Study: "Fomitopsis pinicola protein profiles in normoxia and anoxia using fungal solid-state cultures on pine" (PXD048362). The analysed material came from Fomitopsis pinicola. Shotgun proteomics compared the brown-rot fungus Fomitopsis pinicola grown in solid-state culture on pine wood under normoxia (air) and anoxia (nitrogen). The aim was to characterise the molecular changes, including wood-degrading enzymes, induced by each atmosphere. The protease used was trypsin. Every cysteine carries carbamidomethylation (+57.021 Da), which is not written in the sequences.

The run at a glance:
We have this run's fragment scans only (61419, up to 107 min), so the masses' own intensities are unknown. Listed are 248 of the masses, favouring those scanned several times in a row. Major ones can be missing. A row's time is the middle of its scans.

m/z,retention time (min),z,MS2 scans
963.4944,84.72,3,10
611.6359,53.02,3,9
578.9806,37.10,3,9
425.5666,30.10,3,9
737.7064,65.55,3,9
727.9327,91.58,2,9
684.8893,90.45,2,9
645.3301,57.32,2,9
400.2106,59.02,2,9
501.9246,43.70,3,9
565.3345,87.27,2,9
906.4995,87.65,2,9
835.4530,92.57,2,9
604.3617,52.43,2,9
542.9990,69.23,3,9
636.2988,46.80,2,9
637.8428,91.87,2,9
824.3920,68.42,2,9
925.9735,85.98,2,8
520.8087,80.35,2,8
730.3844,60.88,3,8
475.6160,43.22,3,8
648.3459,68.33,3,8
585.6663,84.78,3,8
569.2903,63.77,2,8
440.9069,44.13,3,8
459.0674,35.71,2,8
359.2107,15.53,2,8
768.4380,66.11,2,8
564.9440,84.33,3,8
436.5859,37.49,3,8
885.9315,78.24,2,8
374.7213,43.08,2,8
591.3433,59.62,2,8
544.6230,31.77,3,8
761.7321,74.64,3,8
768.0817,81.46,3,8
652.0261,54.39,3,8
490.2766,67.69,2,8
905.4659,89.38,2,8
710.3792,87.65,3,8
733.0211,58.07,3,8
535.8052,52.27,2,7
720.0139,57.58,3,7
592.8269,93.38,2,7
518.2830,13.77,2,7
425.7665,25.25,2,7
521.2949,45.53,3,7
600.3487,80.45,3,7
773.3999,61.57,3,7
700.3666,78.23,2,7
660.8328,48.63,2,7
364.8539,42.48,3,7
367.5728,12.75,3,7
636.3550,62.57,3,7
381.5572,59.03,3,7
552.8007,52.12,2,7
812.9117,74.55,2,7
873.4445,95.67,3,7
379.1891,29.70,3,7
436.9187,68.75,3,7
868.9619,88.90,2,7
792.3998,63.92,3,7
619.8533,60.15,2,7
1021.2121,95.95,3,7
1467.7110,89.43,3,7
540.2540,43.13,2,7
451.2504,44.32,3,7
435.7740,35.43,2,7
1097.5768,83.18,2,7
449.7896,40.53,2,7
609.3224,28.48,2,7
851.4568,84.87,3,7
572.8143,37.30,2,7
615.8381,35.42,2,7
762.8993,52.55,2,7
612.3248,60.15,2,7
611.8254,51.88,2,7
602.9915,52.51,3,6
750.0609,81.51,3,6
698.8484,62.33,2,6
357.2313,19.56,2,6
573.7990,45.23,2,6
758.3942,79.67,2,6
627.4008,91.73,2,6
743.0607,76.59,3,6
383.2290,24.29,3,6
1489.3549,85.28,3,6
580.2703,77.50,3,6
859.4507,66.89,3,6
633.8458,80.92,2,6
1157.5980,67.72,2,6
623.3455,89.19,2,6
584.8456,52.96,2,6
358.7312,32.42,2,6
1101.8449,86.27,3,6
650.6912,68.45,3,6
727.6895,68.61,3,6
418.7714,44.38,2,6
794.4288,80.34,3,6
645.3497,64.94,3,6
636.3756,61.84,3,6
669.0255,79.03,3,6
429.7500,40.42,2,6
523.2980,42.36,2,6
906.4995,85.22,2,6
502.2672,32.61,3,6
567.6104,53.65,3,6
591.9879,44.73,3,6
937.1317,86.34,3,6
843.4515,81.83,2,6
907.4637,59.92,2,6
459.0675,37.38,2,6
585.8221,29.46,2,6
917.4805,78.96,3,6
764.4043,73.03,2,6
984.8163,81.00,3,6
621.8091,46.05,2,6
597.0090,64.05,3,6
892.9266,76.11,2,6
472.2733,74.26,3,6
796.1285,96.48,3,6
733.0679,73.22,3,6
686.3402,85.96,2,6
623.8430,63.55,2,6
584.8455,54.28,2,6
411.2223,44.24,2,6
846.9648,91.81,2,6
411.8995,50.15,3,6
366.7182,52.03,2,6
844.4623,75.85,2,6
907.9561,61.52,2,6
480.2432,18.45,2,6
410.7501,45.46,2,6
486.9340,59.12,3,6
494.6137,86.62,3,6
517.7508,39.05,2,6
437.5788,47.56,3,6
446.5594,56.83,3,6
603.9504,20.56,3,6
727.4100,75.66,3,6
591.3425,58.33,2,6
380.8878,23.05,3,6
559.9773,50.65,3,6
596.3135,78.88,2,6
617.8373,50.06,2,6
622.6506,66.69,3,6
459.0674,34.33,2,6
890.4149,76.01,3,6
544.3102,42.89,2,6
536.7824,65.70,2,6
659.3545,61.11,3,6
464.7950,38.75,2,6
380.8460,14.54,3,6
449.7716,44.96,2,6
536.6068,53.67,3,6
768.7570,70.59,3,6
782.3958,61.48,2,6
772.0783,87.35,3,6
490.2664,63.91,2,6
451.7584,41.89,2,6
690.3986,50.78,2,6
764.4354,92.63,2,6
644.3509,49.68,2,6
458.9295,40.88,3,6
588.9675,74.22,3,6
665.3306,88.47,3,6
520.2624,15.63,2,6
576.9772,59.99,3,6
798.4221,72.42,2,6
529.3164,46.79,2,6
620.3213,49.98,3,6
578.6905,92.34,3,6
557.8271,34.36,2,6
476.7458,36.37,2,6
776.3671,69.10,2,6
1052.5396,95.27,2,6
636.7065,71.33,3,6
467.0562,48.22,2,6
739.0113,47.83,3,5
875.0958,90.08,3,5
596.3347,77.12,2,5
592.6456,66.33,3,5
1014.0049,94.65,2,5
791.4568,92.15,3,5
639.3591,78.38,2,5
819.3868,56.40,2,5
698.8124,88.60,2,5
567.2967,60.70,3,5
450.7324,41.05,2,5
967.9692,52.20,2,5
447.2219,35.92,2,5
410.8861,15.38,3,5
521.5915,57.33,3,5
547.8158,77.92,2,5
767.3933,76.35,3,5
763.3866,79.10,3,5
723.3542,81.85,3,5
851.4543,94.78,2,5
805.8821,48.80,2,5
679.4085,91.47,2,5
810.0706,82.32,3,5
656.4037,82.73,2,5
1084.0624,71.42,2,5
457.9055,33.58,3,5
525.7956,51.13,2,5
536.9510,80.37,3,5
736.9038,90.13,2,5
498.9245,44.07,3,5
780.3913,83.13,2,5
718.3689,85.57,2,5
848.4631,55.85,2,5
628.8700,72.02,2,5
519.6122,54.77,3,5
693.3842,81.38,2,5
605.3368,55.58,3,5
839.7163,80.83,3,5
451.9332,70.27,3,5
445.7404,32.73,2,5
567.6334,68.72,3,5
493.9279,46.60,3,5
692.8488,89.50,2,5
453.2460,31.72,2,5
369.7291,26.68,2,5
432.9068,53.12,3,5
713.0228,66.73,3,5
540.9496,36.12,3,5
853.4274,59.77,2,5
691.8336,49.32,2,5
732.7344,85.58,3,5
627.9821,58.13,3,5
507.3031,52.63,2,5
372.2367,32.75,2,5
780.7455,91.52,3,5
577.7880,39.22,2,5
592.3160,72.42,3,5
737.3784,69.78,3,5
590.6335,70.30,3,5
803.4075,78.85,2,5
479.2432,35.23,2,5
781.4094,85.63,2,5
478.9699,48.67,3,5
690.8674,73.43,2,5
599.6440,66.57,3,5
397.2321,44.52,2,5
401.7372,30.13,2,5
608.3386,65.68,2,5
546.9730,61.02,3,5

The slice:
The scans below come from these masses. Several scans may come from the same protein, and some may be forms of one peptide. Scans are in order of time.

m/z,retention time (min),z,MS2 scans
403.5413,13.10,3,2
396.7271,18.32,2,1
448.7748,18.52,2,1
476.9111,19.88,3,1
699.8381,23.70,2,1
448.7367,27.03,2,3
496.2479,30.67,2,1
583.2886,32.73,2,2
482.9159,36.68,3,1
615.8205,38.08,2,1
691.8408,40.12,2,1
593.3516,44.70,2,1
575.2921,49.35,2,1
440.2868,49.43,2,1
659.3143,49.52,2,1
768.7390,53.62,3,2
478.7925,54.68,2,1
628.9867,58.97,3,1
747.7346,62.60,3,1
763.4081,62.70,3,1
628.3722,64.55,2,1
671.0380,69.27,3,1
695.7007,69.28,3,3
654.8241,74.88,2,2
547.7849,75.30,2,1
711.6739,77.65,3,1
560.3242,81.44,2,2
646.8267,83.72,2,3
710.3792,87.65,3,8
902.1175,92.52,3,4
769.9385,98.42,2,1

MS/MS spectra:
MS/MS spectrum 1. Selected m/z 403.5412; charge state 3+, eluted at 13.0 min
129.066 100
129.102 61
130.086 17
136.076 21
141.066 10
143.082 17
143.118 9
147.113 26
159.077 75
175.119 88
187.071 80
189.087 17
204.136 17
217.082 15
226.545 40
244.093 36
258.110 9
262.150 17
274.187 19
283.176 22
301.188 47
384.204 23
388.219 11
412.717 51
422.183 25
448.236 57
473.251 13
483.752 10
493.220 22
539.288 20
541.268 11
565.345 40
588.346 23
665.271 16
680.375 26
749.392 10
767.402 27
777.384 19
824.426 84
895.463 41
Call: MTRPYTASPGK
Probability correct: 90%
Alternatives: none
Explained peaks:
129.066 100 unassigned
129.102 61 y1-18
130.086 17 y1-17
136.076 21 immonium Y
141.066 10 unassigned
143.082 17 unassigned
143.118 9 unassigned
147.113 26 y1
159.077 75 unassigned
175.119 88 unassigned
187.071 80 unassigned
189.087 17 unassigned
204.136 17 y2
217.082 15 unassigned
226.545 40 unassigned
244.093 36 unassigned
258.110 9 unassigned
262.150 17 unassigned
274.187 19 unassigned
283.176 22 y3-18
301.188 47 y3
384.204 23 unassigned
388.219 11 y4
412.717 51 unassigned
422.183 25 unassigned
448.236 57 unassigned
473.251 13 unassigned
483.752 10 unassigned
493.220 22 unassigned
539.288 20 y10^2+
541.268 11 unassigned
565.345 40 unassigned
588.346 23 unassigned
665.271 16 unassigned
680.375 26 unassigned
749.392 10 unassigned
767.402 27 unassigned
777.384 19 unassigned
824.426 84 unassigned
895.463 41 unassigned
Likely co-fragmented peptide: KSWAAGDACSR (3+), giving y1 175.12, y2 262.15, y3 422.18, b4 473.25, y4 493.22, y6 665.27

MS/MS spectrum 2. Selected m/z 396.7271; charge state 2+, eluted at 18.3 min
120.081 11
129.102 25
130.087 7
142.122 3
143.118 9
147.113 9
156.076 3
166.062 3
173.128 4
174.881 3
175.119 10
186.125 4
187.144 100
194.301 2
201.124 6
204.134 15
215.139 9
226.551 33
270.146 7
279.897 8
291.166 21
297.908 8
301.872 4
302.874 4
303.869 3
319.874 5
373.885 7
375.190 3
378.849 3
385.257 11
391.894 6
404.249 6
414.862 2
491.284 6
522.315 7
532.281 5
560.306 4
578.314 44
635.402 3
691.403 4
Call: TLSSLSGK
Probability correct: 99%
Alternatives: none
Explained peaks:
120.081 11 unassigned
129.102 25 y1-18
130.087 7 y1-17
142.122 3 unassigned
143.118 9 unassigned
147.113 9 y1
156.076 3 unassigned
166.062 3 unassigned
173.128 4 LS-28 internal
174.881 3 unassigned
175.119 10 unassigned
186.125 4 y2-18
187.144 100 a2
194.301 2 unassigned
201.124 6 LS internal
204.134 15 y2
215.139 9 b2
226.551 33 unassigned
270.146 7 unassigned
279.897 8 unassigned
291.166 21 y3
297.908 8 unassigned
301.872 4 unassigned
302.874 4 unassigned
303.869 3 unassigned
319.874 5 unassigned
373.885 7 unassigned
375.190 3 SSLS internal
378.849 3 unassigned
385.257 11 unassigned
391.894 6 unassigned
404.249 6 y4
414.862 2 unassigned
491.284 6 y5
522.315 7 unassigned
532.281 5 unassigned
560.306 4 y6-18
578.314 44 y6
635.402 3 unassigned
691.403 4 y7

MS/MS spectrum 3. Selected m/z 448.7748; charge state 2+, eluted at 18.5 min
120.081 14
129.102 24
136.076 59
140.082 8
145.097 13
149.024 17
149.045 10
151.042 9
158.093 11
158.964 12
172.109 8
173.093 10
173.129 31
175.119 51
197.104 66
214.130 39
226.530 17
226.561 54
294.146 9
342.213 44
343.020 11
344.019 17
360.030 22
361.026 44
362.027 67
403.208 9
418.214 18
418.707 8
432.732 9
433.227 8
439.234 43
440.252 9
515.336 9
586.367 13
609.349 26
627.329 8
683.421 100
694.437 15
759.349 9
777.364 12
Call: GRPALNIR
Probability correct: 98%
Alternatives: none
Explained peaks:
120.081 14 unassigned
129.102 24 unassigned
136.076 59 unassigned
140.082 8 unassigned
145.097 13 unassigned
149.024 17 unassigned
149.045 10 unassigned
151.042 9 unassigned
158.093 11 y1-17
158.964 12 unassigned
172.109 8 unassigned
173.093 10 unassigned
173.129 31 unassigned
175.119 51 y1
197.104 66 b2-17
214.130 39 b2
226.530 17 unassigned
226.561 54 unassigned
294.146 9 unassigned
342.213 44 y6^2+
343.020 11 unassigned
344.019 17 unassigned
360.030 22 unassigned
361.026 44 unassigned
362.027 67 unassigned
403.208 9 unassigned
418.214 18 unassigned
418.707 8 unassigned
432.732 9 unassigned
433.227 8 unassigned
439.234 43 unassigned
440.252 9 unassigned
515.336 9 y4
586.367 13 y5
609.349 26 b6
627.329 8 unassigned
683.421 100 y6
694.437 15 unassigned
759.349 9 unassigned
777.364 12 unassigned

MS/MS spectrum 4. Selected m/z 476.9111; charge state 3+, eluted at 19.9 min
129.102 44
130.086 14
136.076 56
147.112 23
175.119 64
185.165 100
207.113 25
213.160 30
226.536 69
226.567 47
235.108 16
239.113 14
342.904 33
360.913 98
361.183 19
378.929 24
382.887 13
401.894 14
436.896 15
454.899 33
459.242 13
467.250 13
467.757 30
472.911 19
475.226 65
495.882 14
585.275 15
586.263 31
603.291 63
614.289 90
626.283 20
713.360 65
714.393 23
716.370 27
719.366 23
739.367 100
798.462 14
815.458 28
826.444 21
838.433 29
Call: QRAEEVLQNADR
Probability correct: 99%
Alternatives: none
Explained peaks:
129.102 44 unassigned
130.086 14 unassigned
136.076 56 unassigned
147.112 23 unassigned
175.119 64 y1
185.165 100 unassigned
207.113 25 unassigned
213.160 30 unassigned
226.536 69 unassigned
226.567 47 unassigned
235.108 16 unassigned
239.113 14 unassigned
342.904 33 unassigned
360.913 98 unassigned
361.183 19 y3
378.929 24 unassigned
382.887 13 unassigned
401.894 14 unassigned
436.896 15 unassigned
454.899 33 unassigned
459.242 13 unassigned
467.250 13 unassigned
467.757 30 unassigned
472.911 19 unassigned
475.226 65 y4
495.882 14 unassigned
585.275 15 y5-18
586.263 31 y5-17
603.291 63 y5
614.289 90 b5
626.283 20 unassigned
713.360 65 b6
714.393 23 unassigned
716.370 27 y6
719.366 23 unassigned
739.367 100 unassigned
798.462 14 unassigned
815.458 28 unassigned
826.444 21 b7
838.433 29 unassigned

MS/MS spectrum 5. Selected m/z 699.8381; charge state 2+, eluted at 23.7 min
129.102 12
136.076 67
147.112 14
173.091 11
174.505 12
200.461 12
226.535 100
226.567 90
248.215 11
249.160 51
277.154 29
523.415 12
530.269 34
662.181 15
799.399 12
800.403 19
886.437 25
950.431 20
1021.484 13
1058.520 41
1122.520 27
Call: YLTASSM[+15.9949]VSGNPR
Probability correct: 90%
Alternatives: none
Explained peaks:
129.102 12 unassigned
136.076 67 immonium Y
147.112 14 unassigned
173.091 11 unassigned
174.505 12 unassigned
200.461 12 unassigned
226.535 100 unassigned
226.567 90 unassigned
248.215 11 unassigned
249.160 51 a2
277.154 29 b2
523.415 12 unassigned
530.269 34 y5
662.181 15 unassigned
799.399 12 unassigned
800.403 19 unassigned
886.437 25 y9-64
950.431 20 y9
1021.484 13 y10
1058.520 41 y11-64
1122.520 27 y11

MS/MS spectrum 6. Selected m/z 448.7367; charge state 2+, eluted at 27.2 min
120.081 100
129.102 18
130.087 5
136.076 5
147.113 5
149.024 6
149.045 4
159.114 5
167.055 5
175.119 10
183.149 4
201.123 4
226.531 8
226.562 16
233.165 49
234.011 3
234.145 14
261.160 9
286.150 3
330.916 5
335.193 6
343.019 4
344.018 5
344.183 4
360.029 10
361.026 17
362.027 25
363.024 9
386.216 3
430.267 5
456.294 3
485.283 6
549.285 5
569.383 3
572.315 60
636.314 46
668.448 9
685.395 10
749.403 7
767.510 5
Call: FLSVM[+15.9949]QR
Probability correct: 95%
Alternatives: none
Explained peaks:
120.081 100 immonium F
129.102 18 unassigned
130.087 5 unassigned
136.076 5 unassigned
147.113 5 unassigned
149.024 6 unassigned
149.045 4 unassigned
159.114 5 unassigned
167.055 5 unassigned
175.119 10 y1
183.149 4 unassigned
201.123 4 LS internal
226.531 8 unassigned
226.562 16 unassigned
233.165 49 a2
234.011 3 unassigned
234.145 14 unassigned
261.160 9 b2
286.150 3 y2-17
330.916 5 unassigned
335.193 6 unassigned
343.019 4 unassigned
344.018 5 unassigned
344.183 4 unassigned
360.029 10 unassigned
361.026 17 unassigned
362.027 25 unassigned
363.024 9 unassigned
386.216 3 y3-64
430.267 5 unassigned
456.294 3 unassigned
485.283 6 y4-64
549.285 5 y4
569.383 3 unassigned
572.315 60 y5-64
636.314 46 y5
668.448 9 unassigned
685.395 10 y6-64
749.403 7 y6
767.510 5 unassigned

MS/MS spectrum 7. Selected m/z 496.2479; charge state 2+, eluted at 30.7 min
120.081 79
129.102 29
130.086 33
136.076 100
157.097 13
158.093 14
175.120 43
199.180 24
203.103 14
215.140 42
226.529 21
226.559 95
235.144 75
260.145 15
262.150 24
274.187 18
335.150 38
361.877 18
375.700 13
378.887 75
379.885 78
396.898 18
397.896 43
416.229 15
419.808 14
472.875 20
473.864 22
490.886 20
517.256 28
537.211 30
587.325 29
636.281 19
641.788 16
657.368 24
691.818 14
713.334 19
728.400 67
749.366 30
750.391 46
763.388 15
Call: ELLVSDCR
Probability correct: 90%
Alternatives: none
Explained peaks:
120.081 79 unassigned
129.102 29 unassigned
130.086 33 unassigned
136.076 100 unassigned
157.097 13 unassigned
158.093 14 y1-17
175.120 43 y1
199.180 24 unassigned
203.103 14 unassigned
215.140 42 a2
226.529 21 unassigned
226.559 95 unassigned
235.144 75 unassigned
260.145 15 unassigned
262.150 24 unassigned
274.187 18 unassigned
335.150 38 y2
361.877 18 unassigned
375.700 13 unassigned
378.887 75 unassigned
379.885 78 unassigned
396.898 18 unassigned
397.896 43 unassigned
416.229 15 unassigned
419.808 14 unassigned
472.875 20 unassigned
473.864 22 unassigned
490.886 20 unassigned
517.256 28 unassigned
537.211 30 y4
587.325 29 unassigned
636.281 19 y5
641.788 16 unassigned
657.368 24 unassigned
691.818 14 unassigned
713.334 19 unassigned
728.400 67 unassigned
749.366 30 y6
750.391 46 unassigned
763.388 15 unassigned

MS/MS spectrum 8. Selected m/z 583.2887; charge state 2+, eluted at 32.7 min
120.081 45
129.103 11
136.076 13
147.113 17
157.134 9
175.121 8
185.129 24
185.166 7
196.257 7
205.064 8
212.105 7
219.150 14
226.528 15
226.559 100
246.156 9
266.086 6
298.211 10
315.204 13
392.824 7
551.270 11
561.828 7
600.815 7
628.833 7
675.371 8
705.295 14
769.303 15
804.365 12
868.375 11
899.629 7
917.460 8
Call: LAIVTCM[+15.9949]DAR
Probability correct: 99%
Alternatives: none
Explained peaks:
120.081 45 unassigned
129.103 11 unassigned
136.076 13 unassigned
147.113 17 unassigned
157.134 9 a2
175.121 8 y1
185.129 24 b2
185.166 7 unassigned
196.257 7 unassigned
205.064 8 unassigned
212.105 7 unassigned
219.150 14 unassigned
226.528 15 unassigned
226.559 100 unassigned
246.156 9 y2
266.086 6 unassigned
298.211 10 b3
315.204 13 unassigned
392.824 7 unassigned
551.270 11 unassigned
561.828 7 unassigned
600.815 7 unassigned
628.833 7 unassigned
675.371 8 unassigned
705.295 14 unassigned
769.303 15 y6
804.365 12 unassigned
868.375 11 y7
899.629 7 unassigned
917.460 8 y8-64

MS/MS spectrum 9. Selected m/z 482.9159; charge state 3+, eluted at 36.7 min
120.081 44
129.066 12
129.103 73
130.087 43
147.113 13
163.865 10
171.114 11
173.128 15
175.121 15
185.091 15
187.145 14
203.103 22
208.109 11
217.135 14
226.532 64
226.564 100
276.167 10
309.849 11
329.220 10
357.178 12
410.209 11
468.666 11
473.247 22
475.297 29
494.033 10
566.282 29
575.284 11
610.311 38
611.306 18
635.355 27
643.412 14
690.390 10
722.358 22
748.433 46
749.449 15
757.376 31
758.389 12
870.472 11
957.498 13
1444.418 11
Call: TTLSSSLFHNSPR
Probability correct: 99%
Alternatives: none
Explained peaks:
120.081 44 immonium F
129.066 12 unassigned
129.103 73 unassigned
130.087 43 unassigned
147.113 13 unassigned
163.865 10 unassigned
171.114 11 unassigned
173.128 15 unassigned
175.121 15 y1
185.091 15 b2-18
187.145 14 unassigned
203.103 22 b2
208.109 11 unassigned
217.135 14 unassigned
226.532 64 unassigned
226.564 100 unassigned
276.167 10 unassigned
309.849 11 unassigned
329.220 10 unassigned
357.178 12 unassigned
410.209 11 unassigned
468.666 11 unassigned
473.247 22 y4
475.297 29 unassigned
494.033 10 unassigned
566.282 29 y10^2+
575.284 11 unassigned
610.311 38 y5
611.306 18 unassigned
635.355 27 unassigned
643.412 14 unassigned
690.390 10 unassigned
722.358 22 unassigned
748.433 46 unassigned
749.449 15 unassigned
757.376 31 y6
758.389 12 unassigned
870.472 11 y7
957.498 13 y8
1444.418 11 unassigned

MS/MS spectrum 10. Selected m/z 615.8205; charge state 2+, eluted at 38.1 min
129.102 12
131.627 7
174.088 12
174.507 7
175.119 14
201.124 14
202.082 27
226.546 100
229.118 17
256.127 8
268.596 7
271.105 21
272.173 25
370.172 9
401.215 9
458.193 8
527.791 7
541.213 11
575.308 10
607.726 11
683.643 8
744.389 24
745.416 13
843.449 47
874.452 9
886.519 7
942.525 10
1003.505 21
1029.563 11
Call: NSSVVELTEPR
Probability correct: 99%
Alternatives: none
Explained peaks:
129.102 12 unassigned
131.627 7 unassigned
174.088 12 a2
174.507 7 unassigned
175.119 14 y1
201.124 14 VE-28 internal
202.082 27 b2
226.546 100 unassigned
229.118 17 VE internal
256.127 8 unassigned
268.596 7 unassigned
271.105 21 b3-18
272.173 25 y2
370.172 9 b4-18
401.215 9 y3
458.193 8 unassigned
527.791 7 unassigned
541.213 11 unassigned
575.308 10 unassigned
607.726 11 unassigned
683.643 8 unassigned
744.389 24 y6
745.416 13 unassigned
843.449 47 y7
874.452 9 unassigned
886.519 7 unassigned
942.525 10 y8
1003.505 21 unassigned
1029.563 11 y9

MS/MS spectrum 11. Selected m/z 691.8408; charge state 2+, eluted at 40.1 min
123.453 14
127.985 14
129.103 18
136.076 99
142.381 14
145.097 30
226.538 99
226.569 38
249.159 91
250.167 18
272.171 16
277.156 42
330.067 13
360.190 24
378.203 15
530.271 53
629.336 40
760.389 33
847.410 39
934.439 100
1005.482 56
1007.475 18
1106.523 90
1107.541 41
Against scan 5, this peptide measures about 15.99 Da lighter. Recurring here: scan 5's b2 and y5. Moved by the same mass: scan 5's y9 to 934.44, y10 to 1005.48, y11 to 1106.52.
Call: YLTASSMVSGNPR
Probability correct: 99%
Alternatives: none
Explained peaks:
123.453 14 unassigned
127.985 14 unassigned
129.103 18 unassigned
136.076 99 immonium Y
142.381 14 unassigned
145.097 30 unassigned
226.538 99 unassigned
226.569 38 unassigned
249.159 91 a2
250.167 18 unassigned
272.171 16 y2
277.156 42 b2
330.067 13 unassigned
360.190 24 b3-18
378.203 15 b3
530.271 53 y5
629.336 40 y6
760.389 33 y7
847.410 39 y8
934.439 100 y9
1005.482 56 y10
1007.475 18 unassigned
1106.523 90 y11
1107.541 41 unassigned

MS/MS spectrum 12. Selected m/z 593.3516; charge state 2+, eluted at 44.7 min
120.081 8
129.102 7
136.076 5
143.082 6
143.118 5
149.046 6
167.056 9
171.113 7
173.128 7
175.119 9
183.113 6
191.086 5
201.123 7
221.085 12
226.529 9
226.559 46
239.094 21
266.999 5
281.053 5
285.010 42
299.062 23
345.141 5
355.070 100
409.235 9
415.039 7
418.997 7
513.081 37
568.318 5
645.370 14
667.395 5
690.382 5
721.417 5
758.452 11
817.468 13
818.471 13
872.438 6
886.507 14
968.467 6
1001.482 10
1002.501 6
Call: TVVQSPRALSK
Probability correct: 60%
Alternatives: none
Explained peaks:
120.081 8 unassigned
129.102 7 y1-18
136.076 5 unassigned
143.082 6 unassigned
143.118 5 unassigned
149.046 6 unassigned
167.056 9 unassigned
171.113 7 unassigned
173.128 7 a2
175.119 9 unassigned
183.113 6 b2-18
191.086 5 unassigned
201.123 7 b2
221.085 12 unassigned
226.529 9 unassigned
226.559 46 unassigned
239.094 21 unassigned
266.999 5 unassigned
281.053 5 unassigned
285.010 42 unassigned
299.062 23 unassigned
345.141 5 unassigned
355.070 100 unassigned
409.235 9 unassigned
415.039 7 unassigned
418.997 7 unassigned
513.081 37 unassigned
568.318 5 unassigned
645.370 14 unassigned
667.395 5 unassigned
690.382 5 unassigned
721.417 5 unassigned
758.452 11 y7
817.468 13 unassigned
818.471 13 unassigned
872.438 6 unassigned
886.507 14 y8
968.467 6 unassigned
1001.482 10 unassigned
1002.501 6 unassigned

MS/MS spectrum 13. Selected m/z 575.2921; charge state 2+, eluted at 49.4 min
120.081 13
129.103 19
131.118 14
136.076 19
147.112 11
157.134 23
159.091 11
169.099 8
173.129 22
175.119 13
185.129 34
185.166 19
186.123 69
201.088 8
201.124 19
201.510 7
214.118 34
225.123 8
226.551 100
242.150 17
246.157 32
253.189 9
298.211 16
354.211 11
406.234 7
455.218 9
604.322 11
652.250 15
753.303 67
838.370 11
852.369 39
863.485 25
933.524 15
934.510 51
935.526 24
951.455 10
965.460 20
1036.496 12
Relative to scan 8, the neutral mass is about 15.99 Da lighter. The peaks in common include that scan's b2, b3, y1 and y2. Moved by the same mass: that scan's y6 to 753.30, y7 to 852.37.
Call: LAIVTCMDAR
Probability correct: 99%
Alternatives: none
Explained peaks:
120.081 13 unassigned
129.103 19 unassigned
131.118 14 unassigned
136.076 19 unassigned
147.112 11 unassigned
157.134 23 a2
159.091 11 unassigned
169.099 8 unassigned
173.129 22 unassigned
175.119 13 y1
185.129 34 b2
185.166 19 unassigned
186.123 69 unassigned
201.088 8 unassigned
201.124 19 unassigned
201.510 7 unassigned
214.118 34 unassigned
225.123 8 unassigned
226.551 100 unassigned
242.150 17 unassigned
246.157 32 y2
253.189 9 unassigned
298.211 16 b3
354.211 11 unassigned
406.234 7 unassigned
455.218 9 unassigned
604.322 11 unassigned
652.250 15 y5
753.303 67 y6
838.370 11 unassigned
852.369 39 y7
863.485 25 unassigned
933.524 15 unassigned
934.510 51 unassigned
935.526 24 unassigned
951.455 10 unassigned
965.460 20 y8
1036.496 12 y9

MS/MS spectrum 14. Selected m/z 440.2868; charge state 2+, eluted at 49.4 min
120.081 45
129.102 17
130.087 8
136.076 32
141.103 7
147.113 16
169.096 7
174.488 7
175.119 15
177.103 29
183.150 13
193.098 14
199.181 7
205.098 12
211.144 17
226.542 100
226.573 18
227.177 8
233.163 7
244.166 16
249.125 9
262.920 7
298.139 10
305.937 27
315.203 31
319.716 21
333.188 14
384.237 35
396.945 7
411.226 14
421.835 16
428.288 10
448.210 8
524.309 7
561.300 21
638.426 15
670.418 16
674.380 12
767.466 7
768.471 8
Call: GALPILPAK
Probability correct: 80%
Alternatives: none
Explained peaks:
120.081 45 unassigned
129.102 17 y1-18
130.087 8 y1-17
136.076 32 unassigned
141.103 7 unassigned
147.113 16 y1
169.096 7 unassigned
174.488 7 unassigned
175.119 15 unassigned
177.103 29 unassigned
183.150 13 unassigned
193.098 14 unassigned
199.181 7 unassigned
205.098 12 unassigned
211.144 17 unassigned
226.542 100 unassigned
226.573 18 unassigned
227.177 8 unassigned
233.163 7 unassigned
244.166 16 unassigned
249.125 9 unassigned
262.920 7 unassigned
298.139 10 unassigned
305.937 27 unassigned
315.203 31 y3
319.716 21 y6^2+
333.188 14 unassigned
384.237 35 unassigned
396.945 7 unassigned
411.226 14 unassigned
421.835 16 unassigned
428.288 10 y4
448.210 8 unassigned
524.309 7 unassigned
561.300 21 unassigned
638.426 15 y6
670.418 16 unassigned
674.380 12 unassigned
767.466 7 unassigned
768.471 8 unassigned

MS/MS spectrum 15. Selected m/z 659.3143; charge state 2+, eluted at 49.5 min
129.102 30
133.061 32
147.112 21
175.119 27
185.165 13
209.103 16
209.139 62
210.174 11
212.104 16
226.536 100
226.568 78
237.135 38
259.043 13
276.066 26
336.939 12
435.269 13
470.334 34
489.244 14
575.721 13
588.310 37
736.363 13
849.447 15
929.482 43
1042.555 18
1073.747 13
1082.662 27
Call: DCLNNIVNAER
Probability correct: 99%
Alternatives: none
Explained peaks:
129.102 30 unassigned
133.061 32 unassigned
147.112 21 unassigned
175.119 27 y1
185.165 13 unassigned
209.103 16 unassigned
209.139 62 unassigned
210.174 11 unassigned
212.104 16 unassigned
226.536 100 unassigned
226.568 78 unassigned
237.135 38 unassigned
259.043 13 unassigned
276.066 26 b2
336.939 12 unassigned
435.269 13 unassigned
470.334 34 unassigned
489.244 14 y4
575.721 13 unassigned
588.310 37 y5
736.363 13 unassigned
849.447 15 unassigned
929.482 43 y8
1042.555 18 y9
1073.747 13 unassigned
1082.662 27 unassigned

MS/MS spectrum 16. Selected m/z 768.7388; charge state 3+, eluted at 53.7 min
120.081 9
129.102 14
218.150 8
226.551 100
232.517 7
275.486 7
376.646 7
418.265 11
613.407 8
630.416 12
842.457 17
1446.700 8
Call: KPLNNFQM[+15.9949]TENNNIVILSAK
Probability correct: 60%
Alternatives: none
Explained peaks:
120.081 9 immonium F
129.102 14 y1-18
218.150 8 y2
226.551 100 unassigned
232.517 7 unassigned
275.486 7 unassigned
376.646 7 unassigned
418.265 11 y4
613.407 8 unassigned
630.416 12 y6
842.457 17 b7
1446.700 8 unassigned

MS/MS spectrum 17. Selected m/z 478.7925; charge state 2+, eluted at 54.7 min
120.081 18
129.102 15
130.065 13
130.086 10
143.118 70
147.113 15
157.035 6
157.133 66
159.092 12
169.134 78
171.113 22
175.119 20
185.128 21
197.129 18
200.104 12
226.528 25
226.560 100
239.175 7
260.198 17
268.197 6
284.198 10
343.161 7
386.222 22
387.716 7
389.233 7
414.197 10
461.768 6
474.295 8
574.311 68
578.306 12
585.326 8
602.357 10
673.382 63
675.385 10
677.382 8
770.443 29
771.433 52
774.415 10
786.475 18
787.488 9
Call: GLLAQVDIK
Probability correct: 99%
Alternatives: none
Explained peaks:
120.081 18 unassigned
129.102 15 y1-18
130.065 13 unassigned
130.086 10 y1-17
143.118 70 a2
147.113 15 y1
157.035 6 unassigned
157.133 66 unassigned
159.092 12 unassigned
169.134 78 unassigned
171.113 22 b2
175.119 20 unassigned
185.128 21 unassigned
197.129 18 unassigned
200.104 12 unassigned
226.528 25 unassigned
226.560 100 unassigned
239.175 7 unassigned
260.198 17 y2
268.197 6 unassigned
284.198 10 b3
343.161 7 QVD internal
386.222 22 unassigned
387.716 7 unassigned
389.233 7 unassigned
414.197 10 AQVD internal
461.768 6 unassigned
474.295 8 y4
574.311 68 unassigned
578.306 12 unassigned
585.326 8 y5-17
602.357 10 y5
673.382 63 unassigned
675.385 10 unassigned
677.382 8 unassigned
770.443 29 unassigned
771.433 52 unassigned
774.415 10 unassigned
786.475 18 y7
787.488 9 unassigned

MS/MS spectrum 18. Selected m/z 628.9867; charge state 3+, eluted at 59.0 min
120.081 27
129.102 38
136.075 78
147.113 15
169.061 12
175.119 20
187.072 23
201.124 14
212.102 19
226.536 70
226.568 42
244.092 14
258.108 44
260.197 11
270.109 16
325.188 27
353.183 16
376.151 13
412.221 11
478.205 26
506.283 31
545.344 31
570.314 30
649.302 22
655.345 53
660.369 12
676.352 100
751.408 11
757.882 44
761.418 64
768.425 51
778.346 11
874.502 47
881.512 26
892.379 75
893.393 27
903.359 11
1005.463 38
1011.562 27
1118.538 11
Call: EGALYPDGAHITDLGTVR
Probability correct: 99%
Alternatives: none
Explained peaks:
120.081 27 unassigned
129.102 38 unassigned
136.075 78 immonium Y
147.113 15 unassigned
169.061 12 b2-18
175.119 20 y1
187.072 23 b2
201.124 14 TV internal
212.102 19 unassigned
226.536 70 unassigned
226.568 42 unassigned
244.092 14 DGA internal
258.108 44 b3
260.197 11 unassigned
270.109 16 PDG internal
325.188 27 unassigned
353.183 16 b4-18
376.151 13 YPD internal
412.221 11 unassigned
478.205 26 PDGAH internal
506.283 31 y9^2+
545.344 31 y5
570.314 30 y11^2+
649.302 22 unassigned
655.345 53 unassigned
660.369 12 y6
676.352 100 y13^2+
751.408 11 unassigned
757.882 44 y14^2+
761.418 64 y7
768.425 51 unassigned
778.346 11 unassigned
874.502 47 y8
881.512 26 unassigned
892.379 75 unassigned
893.393 27 unassigned
903.359 11 unassigned
1005.463 38 unassigned
1011.562 27 y9
1118.538 11 unassigned

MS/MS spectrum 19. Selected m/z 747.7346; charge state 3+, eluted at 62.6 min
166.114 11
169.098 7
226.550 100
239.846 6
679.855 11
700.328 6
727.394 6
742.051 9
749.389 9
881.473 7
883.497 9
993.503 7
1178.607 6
Call: VRVSVLNDCLNNIVNAERR
Probability correct: 60%
Alternatives: none
Explained peaks:
166.114 11 y2^2+
169.098 7 unassigned
226.550 100 unassigned
239.846 6 unassigned
679.855 11 y11^2+
700.328 6 unassigned
727.394 6 y6-17
742.051 9 precursor-17^3+
749.389 9 b13^2+
881.473 7 unassigned
883.497 9 b8
993.503 7 y17^2+
1178.607 6 unassigned

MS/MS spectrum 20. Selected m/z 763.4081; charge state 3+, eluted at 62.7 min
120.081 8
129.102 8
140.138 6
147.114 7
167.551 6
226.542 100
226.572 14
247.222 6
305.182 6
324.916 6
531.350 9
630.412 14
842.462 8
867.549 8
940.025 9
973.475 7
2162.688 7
Call: KPLNNFQMTENNNIVILSAK
Probability correct: 90%
Alternatives: none
Explained peaks:
120.081 8 immonium F
129.102 8 y1-18
140.138 6 unassigned
147.114 7 y1
167.551 6 unassigned
226.542 100 unassigned
226.572 14 unassigned
247.222 6 unassigned
305.182 6 y3
324.916 6 unassigned
531.350 9 y5
630.412 14 y6
842.462 8 b7
867.549 8 unassigned
940.025 9 unassigned
973.475 7 b8
2162.688 7 unassigned

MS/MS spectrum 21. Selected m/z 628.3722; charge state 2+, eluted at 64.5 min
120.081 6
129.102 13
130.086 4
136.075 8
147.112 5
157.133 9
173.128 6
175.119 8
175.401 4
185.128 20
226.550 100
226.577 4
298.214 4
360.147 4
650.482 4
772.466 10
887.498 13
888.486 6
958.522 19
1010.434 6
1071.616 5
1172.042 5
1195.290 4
Call: LALADAQTLAIR
Probability correct: 90%
Alternatives: none
Explained peaks:
120.081 6 unassigned
129.102 13 unassigned
130.086 4 unassigned
136.075 8 unassigned
147.112 5 unassigned
157.133 9 a2
173.128 6 unassigned
175.119 8 y1
175.401 4 unassigned
185.128 20 b2
226.550 100 unassigned
226.577 4 unassigned
298.214 4 b3
360.147 4 unassigned
650.482 4 unassigned
772.466 10 y7
887.498 13 y8
888.486 6 unassigned
958.522 19 y9
1010.434 6 unassigned
1071.616 5 y10
1172.042 5 unassigned
1195.290 4 unassigned

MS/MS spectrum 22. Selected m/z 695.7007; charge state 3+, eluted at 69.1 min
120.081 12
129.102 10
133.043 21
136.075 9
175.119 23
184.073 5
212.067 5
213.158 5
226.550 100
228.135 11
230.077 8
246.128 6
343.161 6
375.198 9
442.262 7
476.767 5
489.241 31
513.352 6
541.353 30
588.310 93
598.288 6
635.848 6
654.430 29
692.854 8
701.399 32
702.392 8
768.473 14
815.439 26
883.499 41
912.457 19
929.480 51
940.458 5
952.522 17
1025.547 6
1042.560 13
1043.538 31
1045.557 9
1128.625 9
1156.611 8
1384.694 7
Against scan 15, the neutral mass is about 767.47 Da heavier. Recurring here: that scan's y1, y4, y5, y8 and y9. Moved by the same mass: that scan's b2 to 1043.54 (b9 here).
Call: VRVSVLNDCLNNIVNAER
Probability correct: 99%
Alternatives: none
Explained peaks:
120.081 12 b2-17^2+
129.102 10 unassigned
133.043 21 immonium C(cam)
136.075 9 unassigned
175.119 23 y1
184.073 5 unassigned
212.067 5 unassigned
213.158 5 VL internal
226.550 100 unassigned
228.135 11 LN internal
230.077 8 ND internal
246.128 6 unassigned
343.161 6 LND internal
375.198 9 y3
442.262 7 unassigned
476.767 5 unassigned
489.241 31 y4
513.352 6 a5
541.353 30 b5
588.310 93 y5
598.288 6 unassigned
635.848 6 unassigned
654.430 29 b6
692.854 8 b12^2+
701.399 32 y6
702.392 8 unassigned
768.473 14 b7
815.439 26 y7
883.499 41 b8
912.457 19 y8-17
929.480 51 y8
940.458 5 unassigned
952.522 17 unassigned
1025.547 6 y9-17
1042.560 13 y9
1043.538 31 b9
1045.557 9 unassigned
1128.625 9 a10
1156.611 8 b10
1384.694 7 b12

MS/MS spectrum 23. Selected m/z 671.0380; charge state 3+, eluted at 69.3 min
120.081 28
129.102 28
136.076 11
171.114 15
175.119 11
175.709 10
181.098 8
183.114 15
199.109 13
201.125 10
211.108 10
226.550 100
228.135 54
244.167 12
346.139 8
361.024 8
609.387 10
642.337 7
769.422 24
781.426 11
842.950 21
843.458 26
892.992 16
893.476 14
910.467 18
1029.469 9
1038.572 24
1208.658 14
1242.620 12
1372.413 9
Call: LNVFSELGIKEGDAHIIR
Probability correct: 99%
Alternatives: none
Explained peaks:
120.081 28 immonium F
129.102 28 unassigned
136.076 11 unassigned
171.114 15 LG internal
175.119 11 y1
175.709 10 unassigned
181.098 8 unassigned
183.114 15 unassigned
199.109 13 unassigned
201.125 10 unassigned
211.108 10 b2-17
226.550 100 unassigned
228.135 54 b2
244.167 12 unassigned
346.139 8 unassigned
361.024 8 unassigned
609.387 10 y5
642.337 7 unassigned
769.422 24 y14^2+
781.426 11 y7
842.950 21 y15^2+
843.458 26 y15^2+ isotope
892.992 16 unassigned
893.476 14 unassigned
910.467 18 y8
1029.469 9 unassigned
1038.572 24 y9
1208.658 14 y11
1242.620 12 unassigned
1372.413 9 unassigned

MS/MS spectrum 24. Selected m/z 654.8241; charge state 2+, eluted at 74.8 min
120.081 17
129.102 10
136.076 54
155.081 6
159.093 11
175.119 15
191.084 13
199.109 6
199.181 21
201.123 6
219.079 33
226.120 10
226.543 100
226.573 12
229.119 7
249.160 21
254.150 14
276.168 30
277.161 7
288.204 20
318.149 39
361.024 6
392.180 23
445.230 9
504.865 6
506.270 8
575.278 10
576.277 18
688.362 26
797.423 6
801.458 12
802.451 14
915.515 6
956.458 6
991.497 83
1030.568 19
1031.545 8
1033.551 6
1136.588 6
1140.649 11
Call: M[+15.9949]AVPGTFWDLR
Probability correct: 90%
Alternatives: none
Explained peaks:
120.081 17 immonium F
129.102 10 unassigned
136.076 54 unassigned
155.081 6 b2-64
159.093 11 immonium W
175.119 15 y1
191.084 13 a2
199.109 6 unassigned
199.181 21 unassigned
201.123 6 unassigned
219.079 33 b2
226.120 10 unassigned
226.543 100 unassigned
226.573 12 unassigned
229.119 7 unassigned
249.160 21 unassigned
254.150 14 b3-64
276.168 30 unassigned
277.161 7 unassigned
288.204 20 y2
318.149 39 b3
361.024 6 unassigned
392.180 23 unassigned
445.230 9 unassigned
504.865 6 unassigned
506.270 8 unassigned
575.278 10 unassigned
576.277 18 unassigned
688.362 26 unassigned
797.423 6 unassigned
801.458 12 unassigned
802.451 14 unassigned
915.515 6 unassigned
956.458 6 unassigned
991.497 83 y8
1030.568 19 unassigned
1031.545 8 unassigned
1033.551 6 unassigned
1136.588 6 unassigned
1140.649 11 unassigned
Likely co-fragmented peptide: YLDLIISPDTR (2+), giving y2 276.17, b3 392.18, y5 575.28, y6 688.36, b8 915.52

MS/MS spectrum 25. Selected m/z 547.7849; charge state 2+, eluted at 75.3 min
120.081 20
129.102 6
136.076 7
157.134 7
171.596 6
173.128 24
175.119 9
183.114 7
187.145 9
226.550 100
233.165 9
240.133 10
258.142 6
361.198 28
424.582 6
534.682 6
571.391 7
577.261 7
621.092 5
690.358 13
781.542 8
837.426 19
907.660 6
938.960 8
Call: GSIFLTDWR
Probability correct: 99%
Alternatives: none
Explained peaks:
120.081 20 immonium F
129.102 6 unassigned
136.076 7 unassigned
157.134 7 unassigned
171.596 6 unassigned
173.128 24 unassigned
175.119 9 y1
183.114 7 unassigned
187.145 9 unassigned
226.550 100 unassigned
233.165 9 unassigned
240.133 10 b3-18
258.142 6 b3
361.198 28 y2
424.582 6 unassigned
534.682 6 unassigned
571.391 7 unassigned
577.261 7 unassigned
621.092 5 unassigned
690.358 13 y5
781.542 8 unassigned
837.426 19 y6
907.660 6 unassigned
938.960 8 unassigned

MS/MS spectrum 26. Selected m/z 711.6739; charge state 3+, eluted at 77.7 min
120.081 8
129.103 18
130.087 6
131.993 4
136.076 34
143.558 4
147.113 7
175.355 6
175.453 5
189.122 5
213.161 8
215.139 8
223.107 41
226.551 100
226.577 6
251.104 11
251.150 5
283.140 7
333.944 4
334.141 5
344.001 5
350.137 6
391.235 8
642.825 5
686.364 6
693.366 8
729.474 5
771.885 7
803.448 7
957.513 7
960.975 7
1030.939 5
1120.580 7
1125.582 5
Call: SYYDAYLHYFHGVLQEK
Probability correct: 90%
Alternatives: none
Explained peaks:
120.081 8 immonium F
129.103 18 y1-18
130.087 6 y1-17
131.993 4 unassigned
136.076 34 immonium Y
143.558 4 unassigned
147.113 7 y1
175.355 6 unassigned
175.453 5 unassigned
189.122 5 unassigned
213.161 8 unassigned
215.139 8 unassigned
223.107 41 a2
226.551 100 unassigned
226.577 6 unassigned
251.104 11 b2
251.150 5 unassigned
283.140 7 unassigned
333.944 4 unassigned
334.141 5 unassigned
344.001 5 unassigned
350.137 6 YDA internal
391.235 8 unassigned
642.825 5 unassigned
686.364 6 unassigned
693.366 8 unassigned
729.474 5 unassigned
771.885 7 unassigned
803.448 7 unassigned
957.513 7 y8
960.975 7 unassigned
1030.939 5 unassigned
1120.580 7 y9
1125.582 5 unassigned

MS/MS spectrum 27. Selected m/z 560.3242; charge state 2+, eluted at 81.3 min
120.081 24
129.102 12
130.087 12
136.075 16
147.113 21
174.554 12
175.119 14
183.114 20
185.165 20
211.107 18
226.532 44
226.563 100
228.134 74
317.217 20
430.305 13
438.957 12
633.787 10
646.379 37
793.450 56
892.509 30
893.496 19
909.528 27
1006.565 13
Call: LNVFSELGIK
Probability correct: 99%
Alternatives: none
Explained peaks:
120.081 24 immonium F
129.102 12 y1-18
130.087 12 y1-17
136.075 16 unassigned
147.113 21 y1
174.554 12 unassigned
175.119 14 unassigned
183.114 20 unassigned
185.165 20 unassigned
211.107 18 b2-17
226.532 44 unassigned
226.563 100 unassigned
228.134 74 b2
317.217 20 y3
430.305 13 y4
438.957 12 unassigned
633.787 10 unassigned
646.379 37 y6
793.450 56 y7
892.509 30 y8
893.496 19 unassigned
909.528 27 unassigned
1006.565 13 y9

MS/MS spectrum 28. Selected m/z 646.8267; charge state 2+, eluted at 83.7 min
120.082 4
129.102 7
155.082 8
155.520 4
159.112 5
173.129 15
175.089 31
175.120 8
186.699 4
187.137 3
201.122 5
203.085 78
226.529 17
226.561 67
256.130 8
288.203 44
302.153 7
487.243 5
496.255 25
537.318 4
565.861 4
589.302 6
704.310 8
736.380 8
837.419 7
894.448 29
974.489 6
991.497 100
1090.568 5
Against scan 24, this peptide measures about 15.99 Da lighter. Recurring here: that scan's y1, y2 and y8. Shifted by that mass: scan 24's b2 to 203.09, b3 to 302.15.
Call: MAVPGTFWDLR
Probability correct: 99%
Alternatives: none
Explained peaks:
120.082 4 immonium F
129.102 7 unassigned
155.082 8 PG internal
155.520 4 unassigned
159.112 5 unassigned
173.129 15 unassigned
175.089 31 a2
175.120 8 y1
186.699 4 unassigned
187.137 3 unassigned
201.122 5 unassigned
203.085 78 b2
226.529 17 unassigned
226.561 67 unassigned
256.130 8 PGT internal
288.203 44 y2
302.153 7 b3
487.243 5 y8-18^2+
496.255 25 y8^2+
537.318 4 unassigned
565.861 4 unassigned
589.302 6 y4
704.310 8 unassigned
736.380 8 y5
837.419 7 y6
894.448 29 y7
974.489 6 unassigned
991.497 100 y8
1090.568 5 y9

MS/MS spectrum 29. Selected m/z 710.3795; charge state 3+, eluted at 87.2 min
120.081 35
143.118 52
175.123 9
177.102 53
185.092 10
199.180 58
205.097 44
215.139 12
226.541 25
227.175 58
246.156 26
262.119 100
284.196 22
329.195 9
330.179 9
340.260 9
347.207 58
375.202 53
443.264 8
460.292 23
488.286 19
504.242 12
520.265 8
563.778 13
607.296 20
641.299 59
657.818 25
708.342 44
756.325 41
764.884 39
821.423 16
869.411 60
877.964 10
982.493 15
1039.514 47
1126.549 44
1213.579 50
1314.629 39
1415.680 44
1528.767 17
Call: GFGIIILTTSSGILDHEEAR
Probability correct: 99%
Alternatives: none
Explained peaks:
120.081 35 immonium F
143.118 52 unassigned
175.123 9 unassigned
177.102 53 a2
185.092 10 unassigned
199.180 58 II-28 internal
205.097 44 b2
215.139 12 LT internal
226.541 25 unassigned
227.175 58 II internal
246.156 26 y2
262.119 100 b3
284.196 22 GII internal
329.195 9 unassigned
330.179 9 unassigned
340.260 9 III internal
347.207 58 a4
375.202 53 b4
443.264 8 unassigned
460.292 23 a5
488.286 19 b5
504.242 12 y4
520.265 8 y9^2+
563.778 13 y10^2+
607.296 20 y11^2+
641.299 59 y5
657.818 25 y12^2+
708.342 44 y13^2+
756.325 41 y6
764.884 39 y14^2+
821.423 16 y15^2+
869.411 60 y7
877.964 10 b17^2+
982.493 15 y8
1039.514 47 y9
1126.549 44 y10
1213.579 50 y11
1314.629 39 y12
1415.680 44 y13
1528.767 17 y14

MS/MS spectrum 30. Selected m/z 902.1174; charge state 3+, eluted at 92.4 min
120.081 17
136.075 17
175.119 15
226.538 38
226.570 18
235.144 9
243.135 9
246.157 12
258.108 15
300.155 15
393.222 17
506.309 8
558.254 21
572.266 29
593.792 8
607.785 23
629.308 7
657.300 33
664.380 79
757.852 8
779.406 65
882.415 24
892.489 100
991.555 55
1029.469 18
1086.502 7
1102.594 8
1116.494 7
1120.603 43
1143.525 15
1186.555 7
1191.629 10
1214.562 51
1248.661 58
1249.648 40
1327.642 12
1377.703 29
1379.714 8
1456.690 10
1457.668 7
Call: VYGEHAPGAFGGALEGAEVLDGTLFAR
Probability correct: 99%
Alternatives: none
Explained peaks:
120.081 17 immonium F
136.075 17 immonium Y
175.119 15 y1
226.538 38 unassigned
226.570 18 unassigned
235.144 9 a2
243.135 9 LE internal
246.157 12 y2
258.108 15 EGA internal
300.155 15 LEG internal
393.222 17 y3
506.309 8 y4
558.254 21 unassigned
572.266 29 b12^2+
593.792 8 unassigned
607.785 23 b13^2+
629.308 7 a6
657.300 33 b6
664.380 79 y6
757.852 8 unassigned
779.406 65 y7
882.415 24 b9
892.489 100 y8
991.555 55 y9
1029.469 18 unassigned
1086.502 7 b11
1102.594 8 y10-18
1116.494 7 unassigned
1120.603 43 y10
1143.525 15 b12
1186.555 7 unassigned
1191.629 10 y11
1214.562 51 b13
1248.661 58 y12
1249.648 40 unassigned
1327.642 12 b14
1377.703 29 y13
1379.714 8 unassigned
1456.690 10 b15
1457.668 7 unassigned

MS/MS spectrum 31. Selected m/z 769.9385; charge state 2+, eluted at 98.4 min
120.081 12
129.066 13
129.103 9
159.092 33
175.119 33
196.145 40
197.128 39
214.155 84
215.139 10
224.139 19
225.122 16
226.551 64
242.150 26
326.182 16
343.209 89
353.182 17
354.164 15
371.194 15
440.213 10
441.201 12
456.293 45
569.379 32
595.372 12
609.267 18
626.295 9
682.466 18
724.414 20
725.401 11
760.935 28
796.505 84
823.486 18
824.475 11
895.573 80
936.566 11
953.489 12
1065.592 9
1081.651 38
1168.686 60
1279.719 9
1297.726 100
Call: QIESWVNLLLPAR
Probability correct: 99%
Alternatives: none
Explained peaks:
120.081 12 unassigned
129.066 13 unassigned
129.103 9 unassigned
159.092 33 immonium W
175.119 33 y1
196.145 40 unassigned
197.128 39 unassigned
214.155 84 a2
215.139 10 unassigned
224.139 19 b2-18
225.122 16 b2-17
226.551 64 unassigned
242.150 26 b2
326.182 16 y3-17
343.209 89 y3
353.182 17 b3-18
354.164 15 b3-17
371.194 15 b3
440.213 10 b4-18
441.201 12 b4-17
456.293 45 y4
569.379 32 y5
595.372 12 unassigned
609.267 18 unassigned
626.295 9 b5-18
682.466 18 y6
724.414 20 unassigned
725.401 11 unassigned
760.935 28 precursor-18^2+
796.505 84 y7
823.486 18 unassigned
824.475 11 unassigned
895.573 80 y8
936.566 11 unassigned
953.489 12 unassigned
1065.592 9 unassigned
1081.651 38 y9
1168.686 60 y10
1279.719 9 y11-18
1297.726 100 y11

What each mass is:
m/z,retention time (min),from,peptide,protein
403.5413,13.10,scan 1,MTRPYTASPGK,Oxidoreductase AflY (S8FCW0)
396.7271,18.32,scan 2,TLSSLSGK,Fimbrin (S8DKM7)
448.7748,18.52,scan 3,GRPALNIR,Oxidoreductase AflY (S8FCW0)
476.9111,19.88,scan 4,QRAEEVLQNADR,Fimbrin (S8DKM7)
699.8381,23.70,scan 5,YLTASSM[+15.9949]VSGNPR,Fimbrin (S8DKM7)
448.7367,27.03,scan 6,FLSVM[+15.9949]QR,Ribosomal protein S8 (S8DXF1)
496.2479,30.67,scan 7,ELLVSDCR,Uncharacterized protein (S8FK28)
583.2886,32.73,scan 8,LAIVTCM[+15.9949]DAR,Carbonic anhydrase (S8EEG7)
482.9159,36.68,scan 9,TTLSSSLFHNSPR,pH-response regulator protein palC (S8EMP8)
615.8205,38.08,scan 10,NSSVVELTEPR,Uncharacterized protein (S8FK28)
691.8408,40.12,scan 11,YLTASSMVSGNPR,Fimbrin (S8DKM7)
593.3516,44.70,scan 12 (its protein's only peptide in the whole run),TVVQSPRALSK (uncertain),"PX domain-containing protein (A0A165NW02), if the peptide is right (rests on one peptide)"
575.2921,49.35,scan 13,LAIVTCMDAR,Carbonic anhydrase (S8EEG7)
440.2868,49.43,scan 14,GALPILPAK (uncertain),"Carbonic anhydrase (S8EEG7), if the peptide is right"
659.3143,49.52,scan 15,DCLNNIVNAER,Ribosomal protein S8 (S8DXF1)
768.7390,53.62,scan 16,KPLNNFQM[+15.9949]TENNNIVILSAK (uncertain),"Fimbrin (S8DKM7), if the peptide is right"
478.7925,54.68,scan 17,GLLAQVDIK,Fimbrin (S8DKM7)
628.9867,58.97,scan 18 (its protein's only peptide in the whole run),EGALYPDGAHITDLGTVR,Clavaminate synthase-like protein (A0A165TH13) (rests on one peptide)
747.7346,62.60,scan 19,VRVSVLNDCLNNIVNAERR (uncertain),"Ribosomal protein S8 (S8DXF1), if the peptide is right"
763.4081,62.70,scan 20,KPLNNFQMTENNNIVILSAK,Fimbrin (S8DKM7)
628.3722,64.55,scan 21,LALADAQTLAIR,pH-response regulator protein palC (S8EMP8)
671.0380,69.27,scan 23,LNVFSELGIKEGDAHIIR,Carbonic anhydrase (S8EEG7)
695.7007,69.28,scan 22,VRVSVLNDCLNNIVNAER,Ribosomal protein S8 (S8DXF1)
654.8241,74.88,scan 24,M[+15.9949]AVPGTFWDLR,Oxidoreductase AflY (S8FCW0)
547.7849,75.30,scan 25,GSIFLTDWR,Uncharacterized protein (S8FK28)
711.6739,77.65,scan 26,SYYDAYLHYFHGVLQEK,Oxidoreductase AflY (S8FCW0)
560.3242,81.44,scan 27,LNVFSELGIK,Carbonic anhydrase (S8EEG7)
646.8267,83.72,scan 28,MAVPGTFWDLR,Oxidoreductase AflY (S8FCW0)
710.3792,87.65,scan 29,GFGIIILTTSSGILDHEEAR,Ribosomal protein S8 (S8DXF1)
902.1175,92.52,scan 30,VYGEHAPGAFGGALEGAEVLDGTLFAR,Oxidoreductase AflY (S8FCW0)
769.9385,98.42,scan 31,QIESWVNLLLPAR,Ribosomal protein S8 (S8DXF1)

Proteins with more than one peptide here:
- Scans 1, 3, 24, 26, 28 and 30: 5 peptides of Oxidoreductase AflY (FOMPIDRAFT_1025427, S8FCW0, Fomitopsis schrenkii). These scans cover residues 87-97, 111-127, 377-384, 443-469 and 478-488 of its 492 residues.
- Scans 2, 4, 5, 11, 17 and 20: 5 peptides of Fimbrin (FOMPIDRAFT_1026319, S8DKM7, Fomitopsis schrenkii). These scans cover residues 180-199, 232-240, 321-332, 338-350 and 523-530 of its 646 residues. Scan 16 may belong here too.
- Scans 6, 15, 22, 29 and 31: 5 peptides of Ribosomal protein S8 (FOMPIDRAFT_1025602, S8DXF1, Fomitopsis schrenkii). These scans cover residues 2-19, 37-43 and 85-117 of its 130 residues. Scan 19 may belong here too.
- Scans 7, 10 and 25: 3 peptides of Uncharacterized protein (FOMPIDRAFT_1029582, S8FK28, Fomitopsis schrenkii). These scans cover residues 192-208 and 221-231 of its 370 residues.
- Scans 8, 13, 23 and 27: 3 peptides of Carbonic anhydrase (FOMPIDRAFT_1029646, S8EEG7, Fomitopsis schrenkii). These scans cover residues 30-57 of its 167 residues. Scan 14 may belong here too.
- Scans 9 and 21: 2 peptides of pH-response regulator protein palC (FOMPIDRAFT_1039937, S8EMP8, Fomitopsis schrenkii). These scans cover residues 96-108 and 217-228 of its 490 residues.